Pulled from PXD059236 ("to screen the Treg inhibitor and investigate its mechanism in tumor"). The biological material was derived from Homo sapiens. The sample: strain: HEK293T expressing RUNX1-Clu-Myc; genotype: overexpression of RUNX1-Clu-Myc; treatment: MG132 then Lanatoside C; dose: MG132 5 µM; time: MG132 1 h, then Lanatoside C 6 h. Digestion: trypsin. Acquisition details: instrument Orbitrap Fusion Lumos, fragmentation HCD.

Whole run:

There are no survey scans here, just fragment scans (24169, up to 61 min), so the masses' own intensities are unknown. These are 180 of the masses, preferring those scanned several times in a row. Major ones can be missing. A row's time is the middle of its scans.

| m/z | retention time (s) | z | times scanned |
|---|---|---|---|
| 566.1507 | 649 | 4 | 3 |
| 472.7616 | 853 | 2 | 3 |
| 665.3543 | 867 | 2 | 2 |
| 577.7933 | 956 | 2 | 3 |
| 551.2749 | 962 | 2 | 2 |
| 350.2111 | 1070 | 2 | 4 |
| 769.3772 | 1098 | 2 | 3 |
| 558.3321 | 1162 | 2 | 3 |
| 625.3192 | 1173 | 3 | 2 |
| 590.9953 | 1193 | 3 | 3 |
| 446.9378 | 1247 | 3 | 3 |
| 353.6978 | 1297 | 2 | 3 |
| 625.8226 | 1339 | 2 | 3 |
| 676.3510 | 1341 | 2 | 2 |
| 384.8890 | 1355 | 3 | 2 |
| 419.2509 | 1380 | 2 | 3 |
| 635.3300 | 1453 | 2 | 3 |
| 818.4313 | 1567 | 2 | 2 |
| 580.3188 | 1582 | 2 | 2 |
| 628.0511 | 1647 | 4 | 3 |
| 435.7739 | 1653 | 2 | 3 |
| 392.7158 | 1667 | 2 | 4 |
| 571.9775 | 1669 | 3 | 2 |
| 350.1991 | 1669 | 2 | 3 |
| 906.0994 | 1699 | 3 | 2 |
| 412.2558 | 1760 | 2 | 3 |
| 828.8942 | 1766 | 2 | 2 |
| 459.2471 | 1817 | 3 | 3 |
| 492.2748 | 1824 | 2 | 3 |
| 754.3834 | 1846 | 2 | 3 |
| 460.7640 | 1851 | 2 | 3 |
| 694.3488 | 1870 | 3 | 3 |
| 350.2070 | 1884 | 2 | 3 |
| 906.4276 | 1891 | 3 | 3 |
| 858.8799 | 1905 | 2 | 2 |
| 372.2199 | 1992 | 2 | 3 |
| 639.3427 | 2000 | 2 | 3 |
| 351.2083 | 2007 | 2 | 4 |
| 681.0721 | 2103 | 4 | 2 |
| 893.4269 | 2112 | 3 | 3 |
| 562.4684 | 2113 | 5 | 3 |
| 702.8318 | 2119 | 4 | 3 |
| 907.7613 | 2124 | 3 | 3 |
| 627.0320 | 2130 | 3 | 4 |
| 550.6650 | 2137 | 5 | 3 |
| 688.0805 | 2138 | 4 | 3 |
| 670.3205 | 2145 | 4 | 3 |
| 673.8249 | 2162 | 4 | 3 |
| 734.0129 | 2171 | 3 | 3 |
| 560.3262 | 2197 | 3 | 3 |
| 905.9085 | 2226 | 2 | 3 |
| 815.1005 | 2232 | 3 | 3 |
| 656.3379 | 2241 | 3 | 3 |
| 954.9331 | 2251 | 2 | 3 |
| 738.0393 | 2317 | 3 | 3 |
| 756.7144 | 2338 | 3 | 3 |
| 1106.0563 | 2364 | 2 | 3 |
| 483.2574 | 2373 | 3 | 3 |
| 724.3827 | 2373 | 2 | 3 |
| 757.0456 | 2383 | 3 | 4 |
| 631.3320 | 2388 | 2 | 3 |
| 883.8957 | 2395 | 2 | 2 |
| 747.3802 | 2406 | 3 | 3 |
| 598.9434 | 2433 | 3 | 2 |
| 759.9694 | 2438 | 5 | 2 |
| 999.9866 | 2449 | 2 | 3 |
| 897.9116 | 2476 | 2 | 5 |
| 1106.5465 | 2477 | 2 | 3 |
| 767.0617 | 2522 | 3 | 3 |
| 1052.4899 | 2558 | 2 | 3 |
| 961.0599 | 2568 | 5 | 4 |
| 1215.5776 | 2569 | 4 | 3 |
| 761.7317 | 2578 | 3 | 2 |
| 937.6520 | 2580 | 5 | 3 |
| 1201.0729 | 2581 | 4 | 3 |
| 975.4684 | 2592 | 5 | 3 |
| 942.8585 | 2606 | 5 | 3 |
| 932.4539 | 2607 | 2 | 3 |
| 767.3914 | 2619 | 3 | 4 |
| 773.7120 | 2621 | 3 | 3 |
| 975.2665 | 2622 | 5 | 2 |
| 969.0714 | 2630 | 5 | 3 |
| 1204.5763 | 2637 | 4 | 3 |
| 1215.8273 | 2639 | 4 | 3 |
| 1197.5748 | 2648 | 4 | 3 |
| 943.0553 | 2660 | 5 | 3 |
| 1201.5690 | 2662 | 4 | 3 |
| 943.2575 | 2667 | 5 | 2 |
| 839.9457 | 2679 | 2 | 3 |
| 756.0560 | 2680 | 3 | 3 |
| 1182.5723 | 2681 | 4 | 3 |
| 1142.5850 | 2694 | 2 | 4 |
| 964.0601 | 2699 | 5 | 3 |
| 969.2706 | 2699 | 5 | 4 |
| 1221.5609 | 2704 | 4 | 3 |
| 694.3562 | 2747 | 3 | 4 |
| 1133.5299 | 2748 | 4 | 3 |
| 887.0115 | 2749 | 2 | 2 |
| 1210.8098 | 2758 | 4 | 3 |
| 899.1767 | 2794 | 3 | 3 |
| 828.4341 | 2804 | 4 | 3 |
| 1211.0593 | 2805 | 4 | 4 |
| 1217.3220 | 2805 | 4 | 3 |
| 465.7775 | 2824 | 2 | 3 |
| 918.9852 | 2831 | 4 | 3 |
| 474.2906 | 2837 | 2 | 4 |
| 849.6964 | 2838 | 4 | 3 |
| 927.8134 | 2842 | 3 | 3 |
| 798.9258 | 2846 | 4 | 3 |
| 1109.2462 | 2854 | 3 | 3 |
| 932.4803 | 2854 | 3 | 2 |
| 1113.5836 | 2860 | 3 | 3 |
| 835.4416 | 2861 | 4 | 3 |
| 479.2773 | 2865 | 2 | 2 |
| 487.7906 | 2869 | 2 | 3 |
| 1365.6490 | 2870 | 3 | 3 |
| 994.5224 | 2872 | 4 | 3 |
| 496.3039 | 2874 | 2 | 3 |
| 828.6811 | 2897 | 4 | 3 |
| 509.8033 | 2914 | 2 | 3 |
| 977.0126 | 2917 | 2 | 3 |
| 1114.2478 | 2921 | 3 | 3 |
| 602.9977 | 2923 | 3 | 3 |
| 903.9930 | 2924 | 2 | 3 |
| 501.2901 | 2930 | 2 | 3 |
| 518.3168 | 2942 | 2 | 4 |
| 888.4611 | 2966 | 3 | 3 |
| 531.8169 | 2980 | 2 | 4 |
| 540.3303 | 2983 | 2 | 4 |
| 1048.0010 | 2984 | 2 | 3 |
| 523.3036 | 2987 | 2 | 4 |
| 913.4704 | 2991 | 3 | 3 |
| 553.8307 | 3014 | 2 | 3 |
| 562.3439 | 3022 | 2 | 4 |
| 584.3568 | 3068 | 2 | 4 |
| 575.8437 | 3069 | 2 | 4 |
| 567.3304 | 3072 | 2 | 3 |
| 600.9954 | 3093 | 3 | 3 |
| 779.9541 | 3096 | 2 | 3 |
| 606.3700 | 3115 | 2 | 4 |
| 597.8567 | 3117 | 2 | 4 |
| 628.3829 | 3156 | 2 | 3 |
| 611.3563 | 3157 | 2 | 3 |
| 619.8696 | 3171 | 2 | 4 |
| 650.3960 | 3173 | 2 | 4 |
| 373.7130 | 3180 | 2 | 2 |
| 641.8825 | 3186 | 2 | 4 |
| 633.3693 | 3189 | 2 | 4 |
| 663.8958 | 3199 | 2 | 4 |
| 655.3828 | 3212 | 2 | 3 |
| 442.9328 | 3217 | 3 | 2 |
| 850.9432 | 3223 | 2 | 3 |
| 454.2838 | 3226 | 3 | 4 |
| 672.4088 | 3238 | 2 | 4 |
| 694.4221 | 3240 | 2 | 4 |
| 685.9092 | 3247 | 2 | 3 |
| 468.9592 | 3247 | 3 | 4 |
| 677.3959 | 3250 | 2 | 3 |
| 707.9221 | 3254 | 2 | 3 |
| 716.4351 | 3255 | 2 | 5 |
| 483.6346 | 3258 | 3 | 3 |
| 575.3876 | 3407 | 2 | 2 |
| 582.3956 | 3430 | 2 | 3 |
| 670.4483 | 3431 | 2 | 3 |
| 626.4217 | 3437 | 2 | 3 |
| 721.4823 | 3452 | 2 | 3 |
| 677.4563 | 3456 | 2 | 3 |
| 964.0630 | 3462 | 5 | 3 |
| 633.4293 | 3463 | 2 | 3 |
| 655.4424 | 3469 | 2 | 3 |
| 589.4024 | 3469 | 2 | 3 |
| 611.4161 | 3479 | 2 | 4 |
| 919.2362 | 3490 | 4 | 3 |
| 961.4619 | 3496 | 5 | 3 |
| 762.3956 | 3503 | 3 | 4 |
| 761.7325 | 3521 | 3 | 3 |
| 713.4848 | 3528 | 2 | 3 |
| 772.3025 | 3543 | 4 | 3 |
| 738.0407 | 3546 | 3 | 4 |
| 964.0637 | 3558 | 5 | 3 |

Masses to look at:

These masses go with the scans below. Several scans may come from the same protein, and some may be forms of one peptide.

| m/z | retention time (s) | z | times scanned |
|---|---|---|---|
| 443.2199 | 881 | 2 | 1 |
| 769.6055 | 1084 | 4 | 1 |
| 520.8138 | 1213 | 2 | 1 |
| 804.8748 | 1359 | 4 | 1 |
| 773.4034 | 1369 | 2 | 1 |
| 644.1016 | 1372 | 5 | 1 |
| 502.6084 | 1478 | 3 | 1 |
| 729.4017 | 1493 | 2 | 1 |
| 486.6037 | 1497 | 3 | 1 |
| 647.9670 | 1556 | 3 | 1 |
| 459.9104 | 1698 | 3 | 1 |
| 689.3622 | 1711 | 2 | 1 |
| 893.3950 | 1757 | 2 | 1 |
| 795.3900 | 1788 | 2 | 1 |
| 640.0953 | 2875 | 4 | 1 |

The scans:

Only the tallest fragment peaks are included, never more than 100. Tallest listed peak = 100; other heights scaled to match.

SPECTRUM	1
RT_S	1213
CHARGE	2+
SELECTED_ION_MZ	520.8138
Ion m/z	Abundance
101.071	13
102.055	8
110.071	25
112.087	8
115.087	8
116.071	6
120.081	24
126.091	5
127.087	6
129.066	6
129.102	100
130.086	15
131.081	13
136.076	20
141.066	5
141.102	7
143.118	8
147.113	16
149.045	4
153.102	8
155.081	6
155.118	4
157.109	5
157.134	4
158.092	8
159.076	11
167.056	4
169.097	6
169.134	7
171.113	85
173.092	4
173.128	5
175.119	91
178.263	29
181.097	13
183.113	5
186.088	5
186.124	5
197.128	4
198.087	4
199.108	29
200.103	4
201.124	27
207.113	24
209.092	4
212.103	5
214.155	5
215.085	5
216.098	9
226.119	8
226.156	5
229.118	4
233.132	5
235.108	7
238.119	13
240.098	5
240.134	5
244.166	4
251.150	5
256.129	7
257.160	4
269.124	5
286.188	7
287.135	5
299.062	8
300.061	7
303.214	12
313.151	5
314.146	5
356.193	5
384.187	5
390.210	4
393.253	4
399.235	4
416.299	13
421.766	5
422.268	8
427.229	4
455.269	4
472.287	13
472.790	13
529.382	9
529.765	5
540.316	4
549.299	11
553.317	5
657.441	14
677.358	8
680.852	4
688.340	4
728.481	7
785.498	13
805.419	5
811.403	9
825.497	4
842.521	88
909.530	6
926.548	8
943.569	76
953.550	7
Top hit: PTGGAQLLKR
Chance of being right: 99%
Source protein: Ribosomal RNA processing protein 1 homolog B (RRP1B, Q14684)
Ions assigned: {"175.119": "y(1)", "842.521": "y(8)", "171.113": "a(2)", "943.569": "y(9)", "199.108": "b(2)", "657.441": "y(5)", "472.790": "y(9)^2 M+1", "238.119": "b(3)-H2O", "785.498": "y(7)", "101.071": "imm(Q)", "131.081": "TG-CO internal", "181.097": "b(2)-H2O", "472.287": "y(9)^2", "416.299": "y(3)", "303.214": "y(2)", "159.076": "TG internal", "216.098": "TGG internal", "529.382": "y(4)", "112.087": "imm(R-NH3)", "158.092": "y(1)-NH3", "926.548": "y(9)-NH3", "286.188": "y(2)-NH3", "728.481": "y(6)", "256.129": "b(3)", "129.066": "GA internal", "313.151": "b(4)", "314.146": "GGAQ internal", "141.066": "TG-H2O internal", "356.193": "a(5)", "287.135": "TGGA internal", "421.766": "y(8)^2", "186.088": "GGA internal", "384.187": "b(5)", "157.109": "y(1)-H2O", "393.253": "y(7)^2", "825.497": "y(8)-NH3", "200.103": "AQ internal", "198.087": "TGG-H2O internal"}

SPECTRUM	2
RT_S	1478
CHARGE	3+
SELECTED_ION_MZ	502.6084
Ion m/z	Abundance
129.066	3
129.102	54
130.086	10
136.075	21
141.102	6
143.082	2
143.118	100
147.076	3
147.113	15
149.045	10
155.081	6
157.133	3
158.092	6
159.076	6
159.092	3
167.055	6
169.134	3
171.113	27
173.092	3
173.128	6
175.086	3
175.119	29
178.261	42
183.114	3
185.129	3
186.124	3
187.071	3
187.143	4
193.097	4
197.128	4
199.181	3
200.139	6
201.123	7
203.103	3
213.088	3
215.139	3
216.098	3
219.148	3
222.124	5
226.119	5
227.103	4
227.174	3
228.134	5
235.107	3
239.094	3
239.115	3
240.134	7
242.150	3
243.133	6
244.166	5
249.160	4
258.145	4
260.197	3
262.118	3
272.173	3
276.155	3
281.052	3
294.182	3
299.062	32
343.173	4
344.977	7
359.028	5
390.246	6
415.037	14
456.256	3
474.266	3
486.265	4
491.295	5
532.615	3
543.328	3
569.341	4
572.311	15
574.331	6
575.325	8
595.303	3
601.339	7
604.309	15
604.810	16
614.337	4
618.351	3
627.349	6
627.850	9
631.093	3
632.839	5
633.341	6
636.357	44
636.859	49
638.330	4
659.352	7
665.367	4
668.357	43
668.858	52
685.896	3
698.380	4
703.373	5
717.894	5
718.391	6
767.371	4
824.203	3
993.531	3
Top hit: AVADRLLEM[+15.9949]TSRK
Chance of being right: 99%
Source protein: Ribosomal RNA processing protein 1 homolog B (RRP1B, Q14684)
Ions assigned: {"143.118": "a(2)", "129.102": "y(1)-H2O", "668.858": "y(11)^2 M+1", "636.859": "y(11)-CH4SO^2 M+1", "636.357": "y(11)-CH4SO^2", "668.357": "y(11)^2", "171.113": "b(2)", "147.113": "y(1)", "130.086": "y(1)-NH3", "575.325": "y(9)^2", "659.352": "y(11)-H2O^2", "633.341": "y(10)^2 M+1", "718.391": "y(12)^2 M+1", "390.246": "y(3)", "574.331": "y(5)-CH4SO", "632.839": "y(10)^2", "491.295": "y(4)", "703.373": "y(6)-CH4SO", "717.894": "y(12)^2", "343.173": "ADR internal", "767.371": "y(6)", "638.330": "y(5)", "456.256": "ADRL internal", "543.328": "y(9)-CH4SO^2", "474.266": "y(4)-NH3", "685.896": "y(12)-CH4SO^2", "993.531": "y(8)", "242.150": "b(3)"}

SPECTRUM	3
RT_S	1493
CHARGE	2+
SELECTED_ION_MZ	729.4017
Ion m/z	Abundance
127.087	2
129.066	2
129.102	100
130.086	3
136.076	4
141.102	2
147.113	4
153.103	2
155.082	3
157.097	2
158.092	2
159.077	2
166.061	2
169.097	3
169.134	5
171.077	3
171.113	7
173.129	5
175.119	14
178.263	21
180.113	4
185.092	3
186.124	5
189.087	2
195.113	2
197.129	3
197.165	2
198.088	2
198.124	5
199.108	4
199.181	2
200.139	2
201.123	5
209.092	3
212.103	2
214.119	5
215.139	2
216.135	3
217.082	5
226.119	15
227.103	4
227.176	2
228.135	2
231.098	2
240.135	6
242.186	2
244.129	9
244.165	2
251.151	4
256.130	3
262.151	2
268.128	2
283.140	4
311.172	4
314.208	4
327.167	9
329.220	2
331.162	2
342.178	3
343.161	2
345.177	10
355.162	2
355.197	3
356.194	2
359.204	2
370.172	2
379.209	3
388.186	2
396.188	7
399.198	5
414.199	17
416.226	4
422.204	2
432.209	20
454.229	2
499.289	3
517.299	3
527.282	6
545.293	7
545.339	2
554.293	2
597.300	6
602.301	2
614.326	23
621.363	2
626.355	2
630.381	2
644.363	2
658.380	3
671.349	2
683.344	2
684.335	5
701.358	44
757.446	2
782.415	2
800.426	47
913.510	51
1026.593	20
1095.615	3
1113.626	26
Top hit: TDKSILVSPTGPSR
Chance of being right: 99%
Source protein: Ribosomal RNA processing protein 1 homolog B (RRP1B, Q14684)
Ions assigned: {"913.510": "y(9)", "800.426": "y(8)", "701.358": "y(7)", "1113.626": "y(11)", "614.326": "y(6)", "1026.593": "y(10)", "432.209": "b(4)", "414.199": "b(4)-H2O", "175.119": "y(1)", "345.177": "b(3)", "327.167": "b(3)-H2O", "244.129": "DK internal", "545.293": "b(5)", "171.113": "PT-CO internal", "527.282": "b(5)-H2O", "597.300": "y(6)-NH3", "217.082": "b(2)", "684.335": "y(7)-NH3", "399.198": "y(4)-NH3", "173.129": "SI-CO internal", "198.124": "KS-H2O internal", "201.123": "SI internal", "314.208": "SIL internal", "416.226": "y(4)", "199.108": "PT internal", "658.380": "b(6)", "216.135": "KS internal", "517.299": "a(5)", "342.178": "y(3)-NH3", "155.082": "GP internal", "1095.615": "y(11)-H2O", "256.130": "PTG internal", "185.092": "SP internal", "189.087": "a(2)", "359.204": "y(3)", "158.092": "y(1)-NH3", "782.415": "y(8)-H2O", "262.151": "y(2)", "157.097": "SP-CO internal", "127.087": "GP-CO internal", "683.344": "y(7)-H2O", "757.446": "b(7)", "630.381": "a(6)", "343.161": "SPTG internal", "331.162": "DKS internal", "329.220": "KSI internal", "159.077": "TG internal", "621.363": "y(12)^2", "199.181": "IL-CO internal", "227.176": "IL internal"}

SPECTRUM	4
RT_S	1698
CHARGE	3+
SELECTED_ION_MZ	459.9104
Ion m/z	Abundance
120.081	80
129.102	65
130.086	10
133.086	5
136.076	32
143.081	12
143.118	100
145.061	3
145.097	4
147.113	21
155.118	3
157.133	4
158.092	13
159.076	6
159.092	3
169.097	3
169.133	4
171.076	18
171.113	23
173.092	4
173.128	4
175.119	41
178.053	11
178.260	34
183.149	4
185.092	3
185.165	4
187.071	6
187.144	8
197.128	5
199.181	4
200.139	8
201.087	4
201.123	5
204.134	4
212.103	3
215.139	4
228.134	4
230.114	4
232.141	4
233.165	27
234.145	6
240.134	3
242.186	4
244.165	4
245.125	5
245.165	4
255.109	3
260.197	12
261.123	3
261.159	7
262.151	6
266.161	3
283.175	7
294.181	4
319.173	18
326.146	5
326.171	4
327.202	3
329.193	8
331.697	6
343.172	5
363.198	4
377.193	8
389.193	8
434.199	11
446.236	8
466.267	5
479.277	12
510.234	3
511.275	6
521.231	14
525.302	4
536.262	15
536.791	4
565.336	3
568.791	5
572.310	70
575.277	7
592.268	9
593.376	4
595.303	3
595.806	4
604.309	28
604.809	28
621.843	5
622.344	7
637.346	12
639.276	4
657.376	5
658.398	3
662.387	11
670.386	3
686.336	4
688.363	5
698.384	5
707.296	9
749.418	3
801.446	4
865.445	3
Relative to scan 2, this peptide measures about 128.09 Da lighter. The peaks in common include that scan's b(2). Shifted by that mass: scan 2's y(3) to 262.151 (y(2) here), y(4) to 363.198 (y(3) here), y(5) to 510.234 (y(4) here), y(6) to 639.276 (y(5) here), y(8) to 865.445 (y(7) here).
Top hit: AVADRLLEM[+15.9949]TSR
Chance of being right: 99%
Source protein: Ribosomal RNA processing protein 1 homolog B (RRP1B, Q14684)
Ions assigned: {"143.118": "a(2)", "572.310": "y(10)-CH4SO^2", "175.119": "y(1)", "604.809": "y(10)^2 M+1", "604.309": "y(10)^2", "171.113": "b(2)", "158.092": "y(1)-NH3", "479.277": "y(8)-CH4SO^2", "446.236": "y(4)-CH4SO", "575.277": "y(5)-CH4SO", "511.275": "y(8)^2", "262.151": "y(2)", "688.363": "y(6)-CH4SO", "343.172": "ADR internal", "568.791": "y(9)^2", "245.125": "y(2)-NH3", "801.446": "y(7)-CH4SO", "536.791": "y(9)-CH4SO^2", "639.276": "y(5)", "363.198": "y(3)", "595.806": "y(10)-H2O^2 M+1", "595.303": "y(10)-H2O^2", "865.445": "y(7)", "510.234": "y(4)"}
Apparently also in the isolation window: FLKAPLDASDSGR, charge 3, m/z 459.58; its peaks: y(2) 232.141, b(2) 261.159, y(3) 319.173, y(4) 434.199, y(5) 521.231, y(6) 592.268, y(7) 707.296

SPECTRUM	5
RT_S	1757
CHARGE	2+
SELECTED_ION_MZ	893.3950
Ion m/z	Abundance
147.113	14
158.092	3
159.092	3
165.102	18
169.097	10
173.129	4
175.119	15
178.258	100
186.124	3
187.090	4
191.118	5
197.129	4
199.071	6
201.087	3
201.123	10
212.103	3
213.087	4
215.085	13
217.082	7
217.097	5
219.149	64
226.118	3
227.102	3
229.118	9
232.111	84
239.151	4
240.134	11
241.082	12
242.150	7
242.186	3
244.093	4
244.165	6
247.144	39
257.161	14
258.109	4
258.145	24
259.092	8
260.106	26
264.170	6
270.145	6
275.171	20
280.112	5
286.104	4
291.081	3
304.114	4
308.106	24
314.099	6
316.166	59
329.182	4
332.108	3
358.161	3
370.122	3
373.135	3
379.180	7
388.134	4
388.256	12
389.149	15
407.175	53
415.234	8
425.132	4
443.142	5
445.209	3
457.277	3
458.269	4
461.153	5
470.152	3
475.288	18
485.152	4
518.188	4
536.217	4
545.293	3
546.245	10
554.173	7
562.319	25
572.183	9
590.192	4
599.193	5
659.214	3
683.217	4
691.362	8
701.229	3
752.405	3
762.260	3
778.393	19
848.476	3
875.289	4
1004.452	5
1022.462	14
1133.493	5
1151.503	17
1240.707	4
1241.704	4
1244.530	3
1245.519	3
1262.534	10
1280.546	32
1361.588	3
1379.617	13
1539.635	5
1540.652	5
Top hit: VFC[+57.0215]VEEEDSESSLQK
Chance of being right: 99%
Source protein: Ribosomal RNA processing protein 1 homolog B (RRP1B, Q14684)
Ions assigned: {"219.149": "a(2)", "407.175": "b(3)", "247.144": "b(2)", "1280.546": "y(11)", "562.319": "y(5)", "258.145": "y(2)-NH3", "275.171": "y(2)", "778.393": "y(7)", "475.288": "y(4)", "1151.503": "y(10)", "389.149": "C[+57.0215]VE internal", "257.161": "y(2)-H2O", "1022.462": "y(9)", "147.113": "y(1)", "1379.617": "y(12)", "388.256": "y(3)", "1262.534": "y(11)-H2O", "691.362": "y(6)", "379.180": "a(3)", "314.099": "EDS-H2O internal", "1004.452": "y(9)-H2O", "1539.635": "y(13)", "1133.493": "y(10)-H2O", "461.153": "EEDS internal", "304.114": "SES internal", "536.217": "FC[+57.0215]VE internal", "286.104": "SES-H2O internal", "388.134": "EEE internal", "518.188": "C[+57.0215]VEE internal", "329.182": "SLQ internal", "457.277": "y(4)-H2O", "370.122": "EEE-H2O internal", "358.161": "VEE internal", "545.293": "y(5)-NH3", "332.108": "EDS internal"}

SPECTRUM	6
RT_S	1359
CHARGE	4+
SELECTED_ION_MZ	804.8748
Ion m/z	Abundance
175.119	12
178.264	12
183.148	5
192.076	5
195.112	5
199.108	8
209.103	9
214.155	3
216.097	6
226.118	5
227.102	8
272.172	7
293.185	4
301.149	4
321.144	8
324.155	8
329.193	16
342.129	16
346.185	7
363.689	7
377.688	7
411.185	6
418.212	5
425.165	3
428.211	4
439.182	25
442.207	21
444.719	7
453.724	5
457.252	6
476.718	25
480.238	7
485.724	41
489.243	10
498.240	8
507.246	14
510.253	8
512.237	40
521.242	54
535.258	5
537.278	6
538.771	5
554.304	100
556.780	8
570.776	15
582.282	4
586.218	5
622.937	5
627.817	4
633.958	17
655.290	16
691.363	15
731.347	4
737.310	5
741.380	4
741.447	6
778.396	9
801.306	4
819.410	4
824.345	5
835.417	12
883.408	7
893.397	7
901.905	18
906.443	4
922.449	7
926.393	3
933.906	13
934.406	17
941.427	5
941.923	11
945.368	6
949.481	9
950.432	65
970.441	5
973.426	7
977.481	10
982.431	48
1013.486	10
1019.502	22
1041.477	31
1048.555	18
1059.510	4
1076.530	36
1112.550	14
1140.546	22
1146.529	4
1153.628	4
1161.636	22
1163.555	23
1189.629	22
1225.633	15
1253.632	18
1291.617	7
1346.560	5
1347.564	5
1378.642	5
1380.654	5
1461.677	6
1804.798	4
Top hit: AHREM[+15.9949]LESAVLPPEDM[+15.9949]SQSGPSGSHPQGPR
Chance of being right: 99%
Source protein: Ribosomal RNA processing protein 1 homolog B (RRP1B, Q14684)
Ions assigned: {"554.304": "y(5)", "950.432": "y(19)-CH4SO^2", "521.242": "b(9)^2", "982.431": "y(19)^2", "485.724": "b(8)^2", "512.237": "b(9)-H2O^2", "1076.530": "y(11)", "1041.477": "b(9)", "439.182": "PPED internal", "476.718": "b(8)-H2O^2", "1163.555": "y(12)", "1140.546": "b(10)", "1019.502": "y(10)", "1189.629": "b(11)-CH4SO", "442.207": "b(7)^2", "901.905": "y(18)-CH4SO^2", "1253.632": "b(11)", "934.406": "y(18)^2 M+1", "655.290": "y(19)^3", "342.129": "PED internal", "329.193": "y(3)", "691.363": "y(6)", "1225.633": "a(11)", "570.776": "b(10)^2", "1112.550": "a(10)", "933.906": "y(18)^2", "175.119": "y(1)", "835.417": "y(8)", "1013.486": "a(9)", "977.481": "b(9)-CH4SO", "209.103": "b(2)", "778.396": "y(7)", "321.144": "b(5)^2", "227.102": "PE internal", "510.253": "y(10)^2", "324.155": "b(8)^3", "199.108": "PE-CO internal", "346.185": "y(6)^2", "883.408": "b(7)", "1291.617": "y(13)", "973.426": "y(19)-H2O^2", "377.688": "b(6)^2", "272.172": "y(2)", "922.449": "y(9)", "216.097": "SQ internal", "1461.677": "y(15)-CH4SO", "457.252": "y(4)", "537.278": "y(5)-NH3", "195.112": "PP internal", "586.218": "PPEDM[+15.9949] internal", "538.771": "y(11)^2", "226.118": "PQ internal", "1378.642": "y(14)", "418.212": "y(8)^2", "622.937": "y(18)^3", "970.441": "b(8)", "819.410": "b(7)-CH4SO", "582.282": "y(12)^2", "1146.529": "y(12)-NH3", "906.443": "b(8)-CH4SO"}

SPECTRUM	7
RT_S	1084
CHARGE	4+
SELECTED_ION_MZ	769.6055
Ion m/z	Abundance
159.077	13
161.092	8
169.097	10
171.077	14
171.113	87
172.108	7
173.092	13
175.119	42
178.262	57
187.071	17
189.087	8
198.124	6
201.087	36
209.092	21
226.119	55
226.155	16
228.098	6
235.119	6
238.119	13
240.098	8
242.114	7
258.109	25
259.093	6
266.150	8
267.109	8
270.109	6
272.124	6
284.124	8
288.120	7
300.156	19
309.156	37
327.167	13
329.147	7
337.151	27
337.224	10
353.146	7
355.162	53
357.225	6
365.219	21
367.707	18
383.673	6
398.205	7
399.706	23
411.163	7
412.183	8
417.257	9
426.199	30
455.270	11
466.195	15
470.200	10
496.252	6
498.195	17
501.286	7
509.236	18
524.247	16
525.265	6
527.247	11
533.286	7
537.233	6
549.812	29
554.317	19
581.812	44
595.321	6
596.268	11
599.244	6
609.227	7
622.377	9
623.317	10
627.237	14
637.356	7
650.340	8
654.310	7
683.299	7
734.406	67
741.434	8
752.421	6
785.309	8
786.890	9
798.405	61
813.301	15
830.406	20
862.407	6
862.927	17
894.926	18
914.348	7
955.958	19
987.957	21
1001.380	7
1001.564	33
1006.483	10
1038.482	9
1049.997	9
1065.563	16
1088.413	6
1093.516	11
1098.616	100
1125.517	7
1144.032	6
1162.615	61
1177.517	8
Top hit: VAEPGAEATSSTGEESGSEHPPAVPM[+15.9949]HNKR
Chance of being right: 99%
Source protein: Ribosomal RNA processing protein 1 homolog B (RRP1B, Q14684)
Ions assigned: {"1098.616": "y(10)-CH4SO", "171.113": "b(2)", "734.406": "y(6)-CH4SO", "1162.615": "y(10)", "798.405": "y(6)", "226.119": "PGA internal", "355.162": "AEPG internal", "581.812": "y(10)^2", "175.119": "y(1)", "1001.564": "y(9)-CH4SO", "426.199": "PGAEA internal", "549.812": "y(10)-CH4SO^2", "258.109": "GAE internal", "399.706": "y(6)^2", "987.957": "y(18)^2", "365.219": "PPAV internal", "830.406": "y(15)^2", "955.958": "y(18)-CH4SO^2", "554.317": "y(4)", "300.156": "b(3)", "894.926": "y(16)^2", "367.707": "y(6)-CH4SO^2", "862.927": "y(16)-CH4SO^2", "1065.563": "y(9)", "1093.516": "y(21)-CH4SO^2", "527.247": "PGAEAT internal", "1006.483": "y(19)-CH4SO^2", "417.257": "y(3)", "786.890": "y(14)^2", "1038.482": "y(19)^2", "266.150": "PPA internal", "650.340": "y(11)^2", "240.098": "GAE-H2O internal", "284.124": "EPG internal", "329.147": "GAEA internal", "637.356": "y(5)-CH4SO", "533.286": "y(9)^2", "288.120": "TGE internal", "1125.517": "y(21)^2", "654.310": "b(7)", "501.286": "y(9)-CH4SO^2", "411.163": "GSEH internal", "270.109": "TGE-H2O internal", "272.124": "AEA internal", "525.265": "b(6)"}

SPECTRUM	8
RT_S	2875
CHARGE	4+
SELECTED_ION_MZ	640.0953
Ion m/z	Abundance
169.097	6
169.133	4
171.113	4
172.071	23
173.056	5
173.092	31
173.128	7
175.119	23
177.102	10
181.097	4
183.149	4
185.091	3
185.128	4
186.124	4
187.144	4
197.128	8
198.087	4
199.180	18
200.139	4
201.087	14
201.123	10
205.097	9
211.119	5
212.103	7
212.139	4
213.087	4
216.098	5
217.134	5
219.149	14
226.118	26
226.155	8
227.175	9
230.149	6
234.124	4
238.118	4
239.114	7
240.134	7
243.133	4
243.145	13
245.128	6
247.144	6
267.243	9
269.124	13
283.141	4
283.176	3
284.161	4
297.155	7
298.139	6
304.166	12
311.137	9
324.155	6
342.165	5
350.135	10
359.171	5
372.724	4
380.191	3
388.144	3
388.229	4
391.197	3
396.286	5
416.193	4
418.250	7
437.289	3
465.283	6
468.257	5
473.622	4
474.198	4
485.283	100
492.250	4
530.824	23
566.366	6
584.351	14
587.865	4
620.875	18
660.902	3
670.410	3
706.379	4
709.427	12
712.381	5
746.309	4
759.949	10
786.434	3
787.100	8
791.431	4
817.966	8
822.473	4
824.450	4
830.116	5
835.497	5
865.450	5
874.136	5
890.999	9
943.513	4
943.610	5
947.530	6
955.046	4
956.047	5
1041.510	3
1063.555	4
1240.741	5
Top hit: AESDFVKFDTPFLPKPLFFRR
Chance of being right: 90%
Source protein: Ribosomal RNA processing protein 1 homolog B (RRP1B, Q14684)
Ions assigned: {"173.092": "a(2)", "175.119": "y(1)", "530.824": "y(8)^2", "201.087": "b(2)", "709.427": "y(11)^2", "759.949": "y(12)^2", "890.999": "y(14)^2", "418.250": "y(6)^2", "835.497": "y(6)", "955.046": "y(15)^2", "786.434": "y(19)^3", "380.191": "b(7)-H2O^2", "660.902": "y(10)^2"}

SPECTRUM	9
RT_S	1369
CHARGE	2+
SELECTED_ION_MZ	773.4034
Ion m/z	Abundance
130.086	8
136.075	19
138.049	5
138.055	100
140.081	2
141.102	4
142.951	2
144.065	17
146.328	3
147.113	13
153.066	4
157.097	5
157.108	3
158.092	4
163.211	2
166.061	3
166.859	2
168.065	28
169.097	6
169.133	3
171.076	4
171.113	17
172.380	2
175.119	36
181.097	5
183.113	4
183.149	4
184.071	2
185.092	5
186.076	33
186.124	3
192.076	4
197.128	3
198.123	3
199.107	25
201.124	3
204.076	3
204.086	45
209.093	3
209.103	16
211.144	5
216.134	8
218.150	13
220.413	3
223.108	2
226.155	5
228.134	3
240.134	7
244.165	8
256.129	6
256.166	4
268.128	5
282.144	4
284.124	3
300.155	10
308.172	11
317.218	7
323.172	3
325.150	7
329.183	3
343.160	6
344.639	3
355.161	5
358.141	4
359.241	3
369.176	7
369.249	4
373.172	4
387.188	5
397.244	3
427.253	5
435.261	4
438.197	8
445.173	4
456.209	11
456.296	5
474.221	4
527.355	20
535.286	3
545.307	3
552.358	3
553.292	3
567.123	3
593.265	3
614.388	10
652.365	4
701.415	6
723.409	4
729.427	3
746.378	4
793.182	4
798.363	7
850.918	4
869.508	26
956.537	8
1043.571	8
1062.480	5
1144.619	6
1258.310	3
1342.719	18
Top hit: TPTSSPASSPLVAK and O-linked sugar of composition HexNAc1 (+203.079 Da), position not fixed by the fragments
Chance of being right: 90%
Source protein: Ribosomal RNA processing protein 1 homolog B (RRP1B, Q14684)
Ions assigned: {"138.055": "HexNAc fragment", "204.086": "HexNAc", "186.076": "HexNAc-H2O", "168.065": "HexNAc-2H2O", "869.508": "y(9)", "199.107": "b(2)", "527.355": "y(5)", "1342.719": "Y0", "144.065": "HexNAc fragment", "171.113": "a(2)", "147.113": "y(1)", "218.150": "y(2)", "456.209": "b(5)-H2O", "300.155": "b(3)", "614.388": "y(6)", "956.537": "y(10)", "1043.571": "y(11)", "130.086": "y(1)-NH3", "369.176": "b(4)-H2O", "317.218": "y(3)", "798.363": "b(9)-H2O", "701.415": "y(7)", "343.160": "SSPA internal", "256.129": "SPA internal", "1144.619": "y(12)", "169.097": "PA internal", "181.097": "b(2)-H2O", "185.092": "SP internal", "387.188": "b(4)", "157.097": "SP-CO internal", "211.144": "PL internal", "183.149": "PL-CO internal", "141.102": "PA-CO internal", "282.144": "b(3)-H2O", "474.221": "b(5)", "373.172": "PTSS internal", "435.261": "y(9)^2", "397.244": "SPLV internal", "201.124": "y(2)-NH3"}

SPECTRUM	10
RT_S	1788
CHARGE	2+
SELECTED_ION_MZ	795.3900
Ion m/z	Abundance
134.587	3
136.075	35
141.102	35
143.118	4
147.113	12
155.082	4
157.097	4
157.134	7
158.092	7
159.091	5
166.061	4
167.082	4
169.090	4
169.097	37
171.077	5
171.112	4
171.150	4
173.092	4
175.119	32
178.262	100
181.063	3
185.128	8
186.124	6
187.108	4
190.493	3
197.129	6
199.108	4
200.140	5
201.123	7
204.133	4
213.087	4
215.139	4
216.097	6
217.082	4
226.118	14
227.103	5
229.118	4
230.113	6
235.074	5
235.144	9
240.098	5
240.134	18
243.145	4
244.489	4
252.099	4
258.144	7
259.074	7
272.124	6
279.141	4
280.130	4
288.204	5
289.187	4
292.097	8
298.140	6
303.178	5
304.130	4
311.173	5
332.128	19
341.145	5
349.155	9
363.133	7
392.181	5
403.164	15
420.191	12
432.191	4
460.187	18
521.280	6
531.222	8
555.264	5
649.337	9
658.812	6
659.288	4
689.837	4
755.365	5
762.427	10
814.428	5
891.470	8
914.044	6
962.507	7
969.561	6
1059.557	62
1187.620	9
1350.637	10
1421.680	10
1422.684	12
Top hit: APAM[+31.9898]QPAEIQFAQR
Chance of being right: 90%
Source protein: Ribosomal RNA processing protein 1 homolog B (RRP1B, Q14684)
Ions assigned: {"1059.557": "y(9)", "169.097": "b(2)", "141.102": "a(2)", "175.119": "y(1)", "332.128": "PAM[+31.9898] internal", "240.134": "b(3)", "460.187": "PAM[+31.9898]Q internal", "403.164": "b(4)", "1422.684": "y(12) M+1", "1421.680": "y(12)", "762.427": "y(6)", "1350.637": "y(11)", "1187.620": "y(10)", "649.337": "y(5)", "891.470": "y(7)", "531.222": "b(5)", "158.092": "y(1)-NH3", "363.133": "AM[+31.9898]Q internal", "962.507": "y(8)", "298.140": "PAE internal", "521.280": "y(4)", "303.178": "y(2)", "280.130": "PAE-H2O internal"}

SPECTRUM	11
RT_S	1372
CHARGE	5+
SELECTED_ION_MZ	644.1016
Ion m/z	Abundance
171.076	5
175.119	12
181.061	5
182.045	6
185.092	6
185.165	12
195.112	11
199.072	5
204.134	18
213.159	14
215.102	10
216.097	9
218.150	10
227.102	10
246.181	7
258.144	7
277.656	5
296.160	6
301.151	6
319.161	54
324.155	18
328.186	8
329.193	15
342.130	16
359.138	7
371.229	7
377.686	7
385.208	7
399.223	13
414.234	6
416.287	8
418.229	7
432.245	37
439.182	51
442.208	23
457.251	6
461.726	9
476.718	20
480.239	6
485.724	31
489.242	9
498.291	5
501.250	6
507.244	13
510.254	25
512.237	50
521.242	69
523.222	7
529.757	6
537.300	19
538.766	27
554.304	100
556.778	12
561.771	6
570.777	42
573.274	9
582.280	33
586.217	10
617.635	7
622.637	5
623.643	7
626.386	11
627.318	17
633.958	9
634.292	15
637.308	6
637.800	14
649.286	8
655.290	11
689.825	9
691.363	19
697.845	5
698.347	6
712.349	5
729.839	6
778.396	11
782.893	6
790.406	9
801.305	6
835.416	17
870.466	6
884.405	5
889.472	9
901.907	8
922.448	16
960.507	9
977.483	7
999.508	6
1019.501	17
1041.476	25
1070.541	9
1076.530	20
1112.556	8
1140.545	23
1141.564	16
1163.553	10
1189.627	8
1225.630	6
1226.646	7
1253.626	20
Same neutral mass as scan 6, in a different charge state and at about the same time. Recurring here: that scan's y(9), y(10), y(10)^2, y(11), y(11)^2, y(12), y(12)^2 and y(19)^3.
Top hit: AHREM[+15.9949]LESAVLPPEDM[+15.9949]SQSGPSGSHPQGPR
Chance of being right: 99%
Source protein: Ribosomal RNA processing protein 1 homolog B (RRP1B, Q14684)
Ions assigned: {"554.304": "y(5)", "521.242": "b(9)^2", "439.182": "PPED internal", "512.237": "b(9)-H2O^2", "570.777": "b(10)^2", "582.280": "y(12)^2", "485.724": "b(8)^2", "538.766": "y(11)^2", "510.254": "y(10)^2", "1041.476": "b(9)", "1140.545": "b(10)", "442.208": "b(7)^2", "1076.530": "y(11)", "476.718": "b(8)-H2O^2", "1253.626": "b(11)", "691.363": "y(6)", "324.155": "b(8)^3", "835.416": "y(8)", "1019.501": "y(10)", "627.318": "b(11)^2", "922.448": "y(9)", "342.130": "PED internal", "329.193": "y(3)", "637.800": "y(13)-NH3^2", "213.159": "VL internal", "175.119": "y(1)", "185.165": "VL-CO internal", "195.112": "PP internal", "655.290": "y(19)^3", "778.396": "y(7)", "227.102": "PE internal", "586.217": "PPEDM[+15.9949] internal", "1163.553": "y(12)", "461.726": "y(9)^2", "689.825": "y(14)^2", "216.097": "SQ internal", "573.274": "y(12)-H2O^2", "1189.627": "b(11)-CH4SO", "1112.556": "a(10)", "977.483": "b(9)-CH4SO", "377.686": "b(6)^2", "371.229": "SAVL internal", "258.144": "SAV internal", "561.771": "b(10)-H2O^2", "457.251": "y(4)", "501.250": "y(10)-H2O^2", "529.757": "y(11)-H2O^2", "1225.630": "a(11)", "637.308": "y(13)-H2O^2", "185.092": "PS internal", "277.656": "y(5)^2"}

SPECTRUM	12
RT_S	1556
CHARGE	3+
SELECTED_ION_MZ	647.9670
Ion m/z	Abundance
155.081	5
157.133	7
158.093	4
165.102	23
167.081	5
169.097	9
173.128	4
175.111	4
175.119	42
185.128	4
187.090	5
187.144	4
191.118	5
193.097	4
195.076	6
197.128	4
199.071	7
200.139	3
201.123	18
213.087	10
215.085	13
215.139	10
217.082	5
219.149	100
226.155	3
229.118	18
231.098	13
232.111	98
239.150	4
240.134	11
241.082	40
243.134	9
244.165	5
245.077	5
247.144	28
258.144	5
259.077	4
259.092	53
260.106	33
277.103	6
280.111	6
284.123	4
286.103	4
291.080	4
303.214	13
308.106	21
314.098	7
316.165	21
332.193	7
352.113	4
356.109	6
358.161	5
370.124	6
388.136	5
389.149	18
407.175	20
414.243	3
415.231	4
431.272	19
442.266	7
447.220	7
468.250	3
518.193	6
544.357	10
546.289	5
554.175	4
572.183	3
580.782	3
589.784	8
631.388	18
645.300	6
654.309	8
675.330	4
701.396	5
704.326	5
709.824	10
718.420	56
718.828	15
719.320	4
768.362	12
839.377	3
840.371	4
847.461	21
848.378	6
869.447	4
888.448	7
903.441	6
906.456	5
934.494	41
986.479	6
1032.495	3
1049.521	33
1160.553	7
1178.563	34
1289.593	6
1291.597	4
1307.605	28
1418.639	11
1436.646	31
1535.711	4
Relative to scan 5, this peptide measures about 156.10 Da heavier. Shared peaks include scan 5's b(2) and b(3). Moved by the same mass: that scan's y(1) to 303.214 (y(2) here), y(2) to 431.272 (y(3) here), y(3) to 544.357 (y(4) here), y(4) to 631.388 (y(5) here), y(5) to 718.420 (y(6) here).
Top hit: VFC[+57.0215]VEEEDSESSLQKR
Chance of being right: 99%
Source protein: Ribosomal RNA processing protein 1 homolog B (RRP1B, Q14684)
Ions assigned: {"219.149": "a(2)", "232.111": "C[+57.0215]V-CO internal", "718.420": "y(6)", "259.092": "EE internal", "175.119": "y(1)", "934.494": "y(8)", "241.082": "EE-H2O internal", "1178.563": "y(10)", "260.106": "C[+57.0215]V internal", "1049.521": "y(9)", "1436.646": "y(12)", "247.144": "b(2)", "1307.605": "y(11)", "308.106": "FC[+57.0215] internal", "847.461": "y(7)", "407.175": "b(3)", "431.272": "y(3)", "201.123": "SL internal", "389.149": "C[+57.0215]VE internal", "631.388": "y(5)", "229.118": "VE internal", "718.828": "y(12)^2", "303.214": "y(2)", "231.098": "EE-CO internal", "768.362": "y(13)^2", "1418.639": "y(12)-H2O", "544.357": "y(4)", "709.824": "y(12)-H2O^2", "654.309": "y(11)^2", "589.784": "y(10)^2", "1160.553": "y(10)-H2O", "199.071": "SE-H2O internal", "518.193": "C[+57.0215]VEE internal", "1289.593": "y(11)-H2O", "370.124": "EEE-H2O internal", "848.378": "y(14)^2", "280.111": "FC[+57.0215]-CO internal", "645.300": "y(11)-H2O^2", "388.136": "EEE internal", "217.082": "SE internal", "358.161": "VEE internal", "701.396": "y(6)-NH3", "245.077": "ED internal", "173.128": "SL-CO internal", "1535.711": "y(13)", "158.093": "y(1)-NH3", "415.231": "y(7)-H2O^2", "580.782": "y(10)-H2O^2", "839.377": "y(14)-H2O^2", "414.243": "y(3)-NH3", "1032.495": "y(9)-NH3"}

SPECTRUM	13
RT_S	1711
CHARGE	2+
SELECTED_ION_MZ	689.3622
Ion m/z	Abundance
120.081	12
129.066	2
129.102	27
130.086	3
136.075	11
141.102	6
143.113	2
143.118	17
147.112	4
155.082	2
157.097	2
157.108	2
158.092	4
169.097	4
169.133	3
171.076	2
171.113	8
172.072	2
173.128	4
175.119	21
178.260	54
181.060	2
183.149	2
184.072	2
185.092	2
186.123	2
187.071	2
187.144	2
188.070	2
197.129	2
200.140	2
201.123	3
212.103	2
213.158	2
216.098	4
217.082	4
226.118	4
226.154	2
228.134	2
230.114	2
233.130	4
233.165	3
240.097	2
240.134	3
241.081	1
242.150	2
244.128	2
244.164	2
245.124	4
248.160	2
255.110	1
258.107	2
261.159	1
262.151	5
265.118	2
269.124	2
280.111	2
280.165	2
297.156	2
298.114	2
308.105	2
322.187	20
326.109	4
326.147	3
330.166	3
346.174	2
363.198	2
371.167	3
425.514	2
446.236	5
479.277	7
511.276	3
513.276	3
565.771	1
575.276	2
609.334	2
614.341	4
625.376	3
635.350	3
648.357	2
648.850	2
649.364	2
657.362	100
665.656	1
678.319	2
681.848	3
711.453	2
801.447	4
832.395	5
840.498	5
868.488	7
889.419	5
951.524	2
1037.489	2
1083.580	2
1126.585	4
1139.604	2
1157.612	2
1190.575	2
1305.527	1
The same neutral mass as scan 4, at another charge and at about the same time. Recurring here: scan 4's b(2), y(1), y(2), y(3) and y(8)^2.
Top hit: AVADRLLEM[+15.9949]TSR
Chance of being right: 99%
Source protein: Ribosomal RNA processing protein 1 homolog B (RRP1B, Q14684)
Ions assigned: {"657.362": "parent-CH4SO^2", "175.119": "y(1)", "143.118": "a(2)", "171.113": "b(2)", "479.277": "y(8)-CH4SO^2", "868.488": "b(8)", "262.151": "y(2)", "446.236": "y(4)-CH4SO", "840.498": "a(8)", "158.092": "y(1)-NH3", "801.447": "y(7)-CH4SO", "245.124": "y(2)-NH3", "511.276": "y(8)^2", "513.276": "b(5)", "363.198": "y(3)", "575.276": "y(5)-CH4SO", "951.524": "b(9)-CH4SO", "157.108": "y(1)-H2O", "346.174": "y(3)-NH3", "242.150": "b(3)", "609.334": "b(6)-NH3", "1190.575": "y(10)-NH3", "1139.604": "b(11)-CH4SO"}

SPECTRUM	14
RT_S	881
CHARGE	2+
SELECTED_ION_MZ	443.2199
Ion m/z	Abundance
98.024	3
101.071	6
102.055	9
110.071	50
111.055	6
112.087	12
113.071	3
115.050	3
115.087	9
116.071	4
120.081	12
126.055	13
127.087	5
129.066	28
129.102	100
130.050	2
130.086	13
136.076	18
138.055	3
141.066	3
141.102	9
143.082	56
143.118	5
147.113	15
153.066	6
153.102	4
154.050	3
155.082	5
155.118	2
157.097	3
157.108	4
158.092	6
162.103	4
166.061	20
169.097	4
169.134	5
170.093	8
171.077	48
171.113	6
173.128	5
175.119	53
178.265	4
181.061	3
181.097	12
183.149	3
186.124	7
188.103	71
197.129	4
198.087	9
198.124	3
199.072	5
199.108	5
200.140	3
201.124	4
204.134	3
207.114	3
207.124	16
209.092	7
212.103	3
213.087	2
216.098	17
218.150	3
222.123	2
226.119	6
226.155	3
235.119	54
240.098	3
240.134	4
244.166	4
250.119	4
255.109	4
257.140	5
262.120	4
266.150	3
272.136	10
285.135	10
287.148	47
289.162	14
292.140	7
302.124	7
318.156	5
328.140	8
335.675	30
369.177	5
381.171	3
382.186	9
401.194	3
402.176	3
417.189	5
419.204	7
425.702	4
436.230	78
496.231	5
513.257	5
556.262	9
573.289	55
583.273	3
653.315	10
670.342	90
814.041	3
Top hit: NTPHFNR
Chance of being right: 99%
Source protein: Ribosomal RNA processing protein 1 homolog B (RRP1B, Q14684)
Ions assigned: {"670.342": "y(5)", "436.230": "y(3)", "188.103": "a(2)", "573.289": "y(4)", "235.119": "PH internal", "175.119": "y(1)", "110.071": "imm(H)", "287.148": "y(4)^2", "335.675": "y(5)^2", "216.098": "b(2)", "207.124": "PH-CO internal", "289.162": "y(2)", "120.081": "imm(F)", "181.097": "TP-H2O internal", "112.087": "imm(R-NH3)", "285.135": "HF internal", "272.136": "y(2)-NH3", "653.315": "y(5)-NH3", "556.262": "y(4)-NH3", "382.186": "PHF internal", "198.087": "b(2)-H2O", "419.204": "y(3)-NH3", "158.092": "y(1)-NH3", "171.113": "TP-CO internal", "496.231": "PHFN internal", "199.072": "b(2)-NH3", "257.140": "HF-CO internal", "199.108": "TP internal", "157.108": "y(1)-H2O", "262.120": "FN internal"}

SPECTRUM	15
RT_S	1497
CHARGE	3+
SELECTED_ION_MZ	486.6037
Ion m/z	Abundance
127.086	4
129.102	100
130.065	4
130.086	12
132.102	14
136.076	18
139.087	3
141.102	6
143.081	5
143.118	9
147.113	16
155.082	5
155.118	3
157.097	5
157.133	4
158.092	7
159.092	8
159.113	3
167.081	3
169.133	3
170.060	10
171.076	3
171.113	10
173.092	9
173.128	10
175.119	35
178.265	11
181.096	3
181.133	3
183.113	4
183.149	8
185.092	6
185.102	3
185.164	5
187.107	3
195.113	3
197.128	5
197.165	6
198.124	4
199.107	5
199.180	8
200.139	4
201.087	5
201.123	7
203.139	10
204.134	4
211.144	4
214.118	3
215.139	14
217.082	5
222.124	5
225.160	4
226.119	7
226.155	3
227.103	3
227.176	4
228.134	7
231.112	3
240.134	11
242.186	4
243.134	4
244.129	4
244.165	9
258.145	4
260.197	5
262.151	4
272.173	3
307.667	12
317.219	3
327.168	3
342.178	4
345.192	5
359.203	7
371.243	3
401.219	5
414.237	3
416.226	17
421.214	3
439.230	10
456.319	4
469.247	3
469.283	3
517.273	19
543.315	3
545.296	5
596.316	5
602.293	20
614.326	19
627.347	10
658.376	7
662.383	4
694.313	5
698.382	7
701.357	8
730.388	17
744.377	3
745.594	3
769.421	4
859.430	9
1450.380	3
The same neutral mass as scan 3, in a different charge state and at about the same time. Shared peaks include scan 3's b(5), b(6), y(1), y(2), y(3), y(4), y(6) and y(7).
Top hit: TDKSILVSPTGPSR
Chance of being right: 99%
Source protein: Ribosomal RNA processing protein 1 homolog B (RRP1B, Q14684)
Ions assigned: {"175.119": "y(1)", "614.326": "y(6)", "517.273": "y(5)", "416.226": "y(4)", "307.667": "y(6)^2", "173.092": "b(3)^2", "701.357": "y(7)", "158.092": "y(1)-NH3", "658.376": "b(6)", "359.203": "y(3)", "596.316": "y(6)-H2O", "545.296": "b(5)", "217.082": "b(2)", "342.178": "y(3)-NH3", "262.151": "y(2)", "327.168": "b(3)-H2O"}

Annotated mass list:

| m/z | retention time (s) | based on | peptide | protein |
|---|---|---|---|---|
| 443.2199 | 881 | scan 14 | NTPHFNR | RRP1B |
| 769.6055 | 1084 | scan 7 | VAEPGAEATSSTGEESGSEHPPAVPM[+15.9949]HNKR | RRP1B |
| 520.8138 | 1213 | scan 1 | PTGGAQLLKR | RRP1B |
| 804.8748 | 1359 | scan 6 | AHREM[+15.9949]LESAVLPPEDM[+15.9949]SQSGPSGSHPQGPR | RRP1B |
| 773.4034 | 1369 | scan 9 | TPTSSPASSPLVAK with O-linked sugar of composition HexNAc1 (+203.079 Da) (unlocalised) | RRP1B |
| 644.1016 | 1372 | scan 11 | AHREM[+15.9949]LESAVLPPEDM[+15.9949]SQSGPSGSHPQGPR | RRP1B |
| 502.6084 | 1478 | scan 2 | AVADRLLEM[+15.9949]TSRK | RRP1B |
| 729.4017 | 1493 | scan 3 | TDKSILVSPTGPSR | RRP1B |
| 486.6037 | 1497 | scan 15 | TDKSILVSPTGPSR | RRP1B |
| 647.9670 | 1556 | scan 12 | VFC[+57.0215]VEEEDSESSLQKR | RRP1B |
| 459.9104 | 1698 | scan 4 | AVADRLLEM[+15.9949]TSR | RRP1B |
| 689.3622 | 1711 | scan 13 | AVADRLLEM[+15.9949]TSR | RRP1B |
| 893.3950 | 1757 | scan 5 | VFC[+57.0215]VEEEDSESSLQK | RRP1B |
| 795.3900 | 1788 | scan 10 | APAM[+31.9898]QPAEIQFAQR | RRP1B |
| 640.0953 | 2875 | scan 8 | AESDFVKFDTPFLPKPLFFRR | RRP1B |

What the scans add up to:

- Scans 1, 2, 3, 4, 5, 6, 7, 8, 9, 10, 11, 12, 13, 14 and 15: 12 peptides of Ribosomal RNA processing protein 1 homolog B (RRP1B, Q14684). These scans cover residues 2-15, 302-321, 384-399, 443-472, 482-511, 514-523, 638-658, 699-712 and 728-741 of its 758 residues.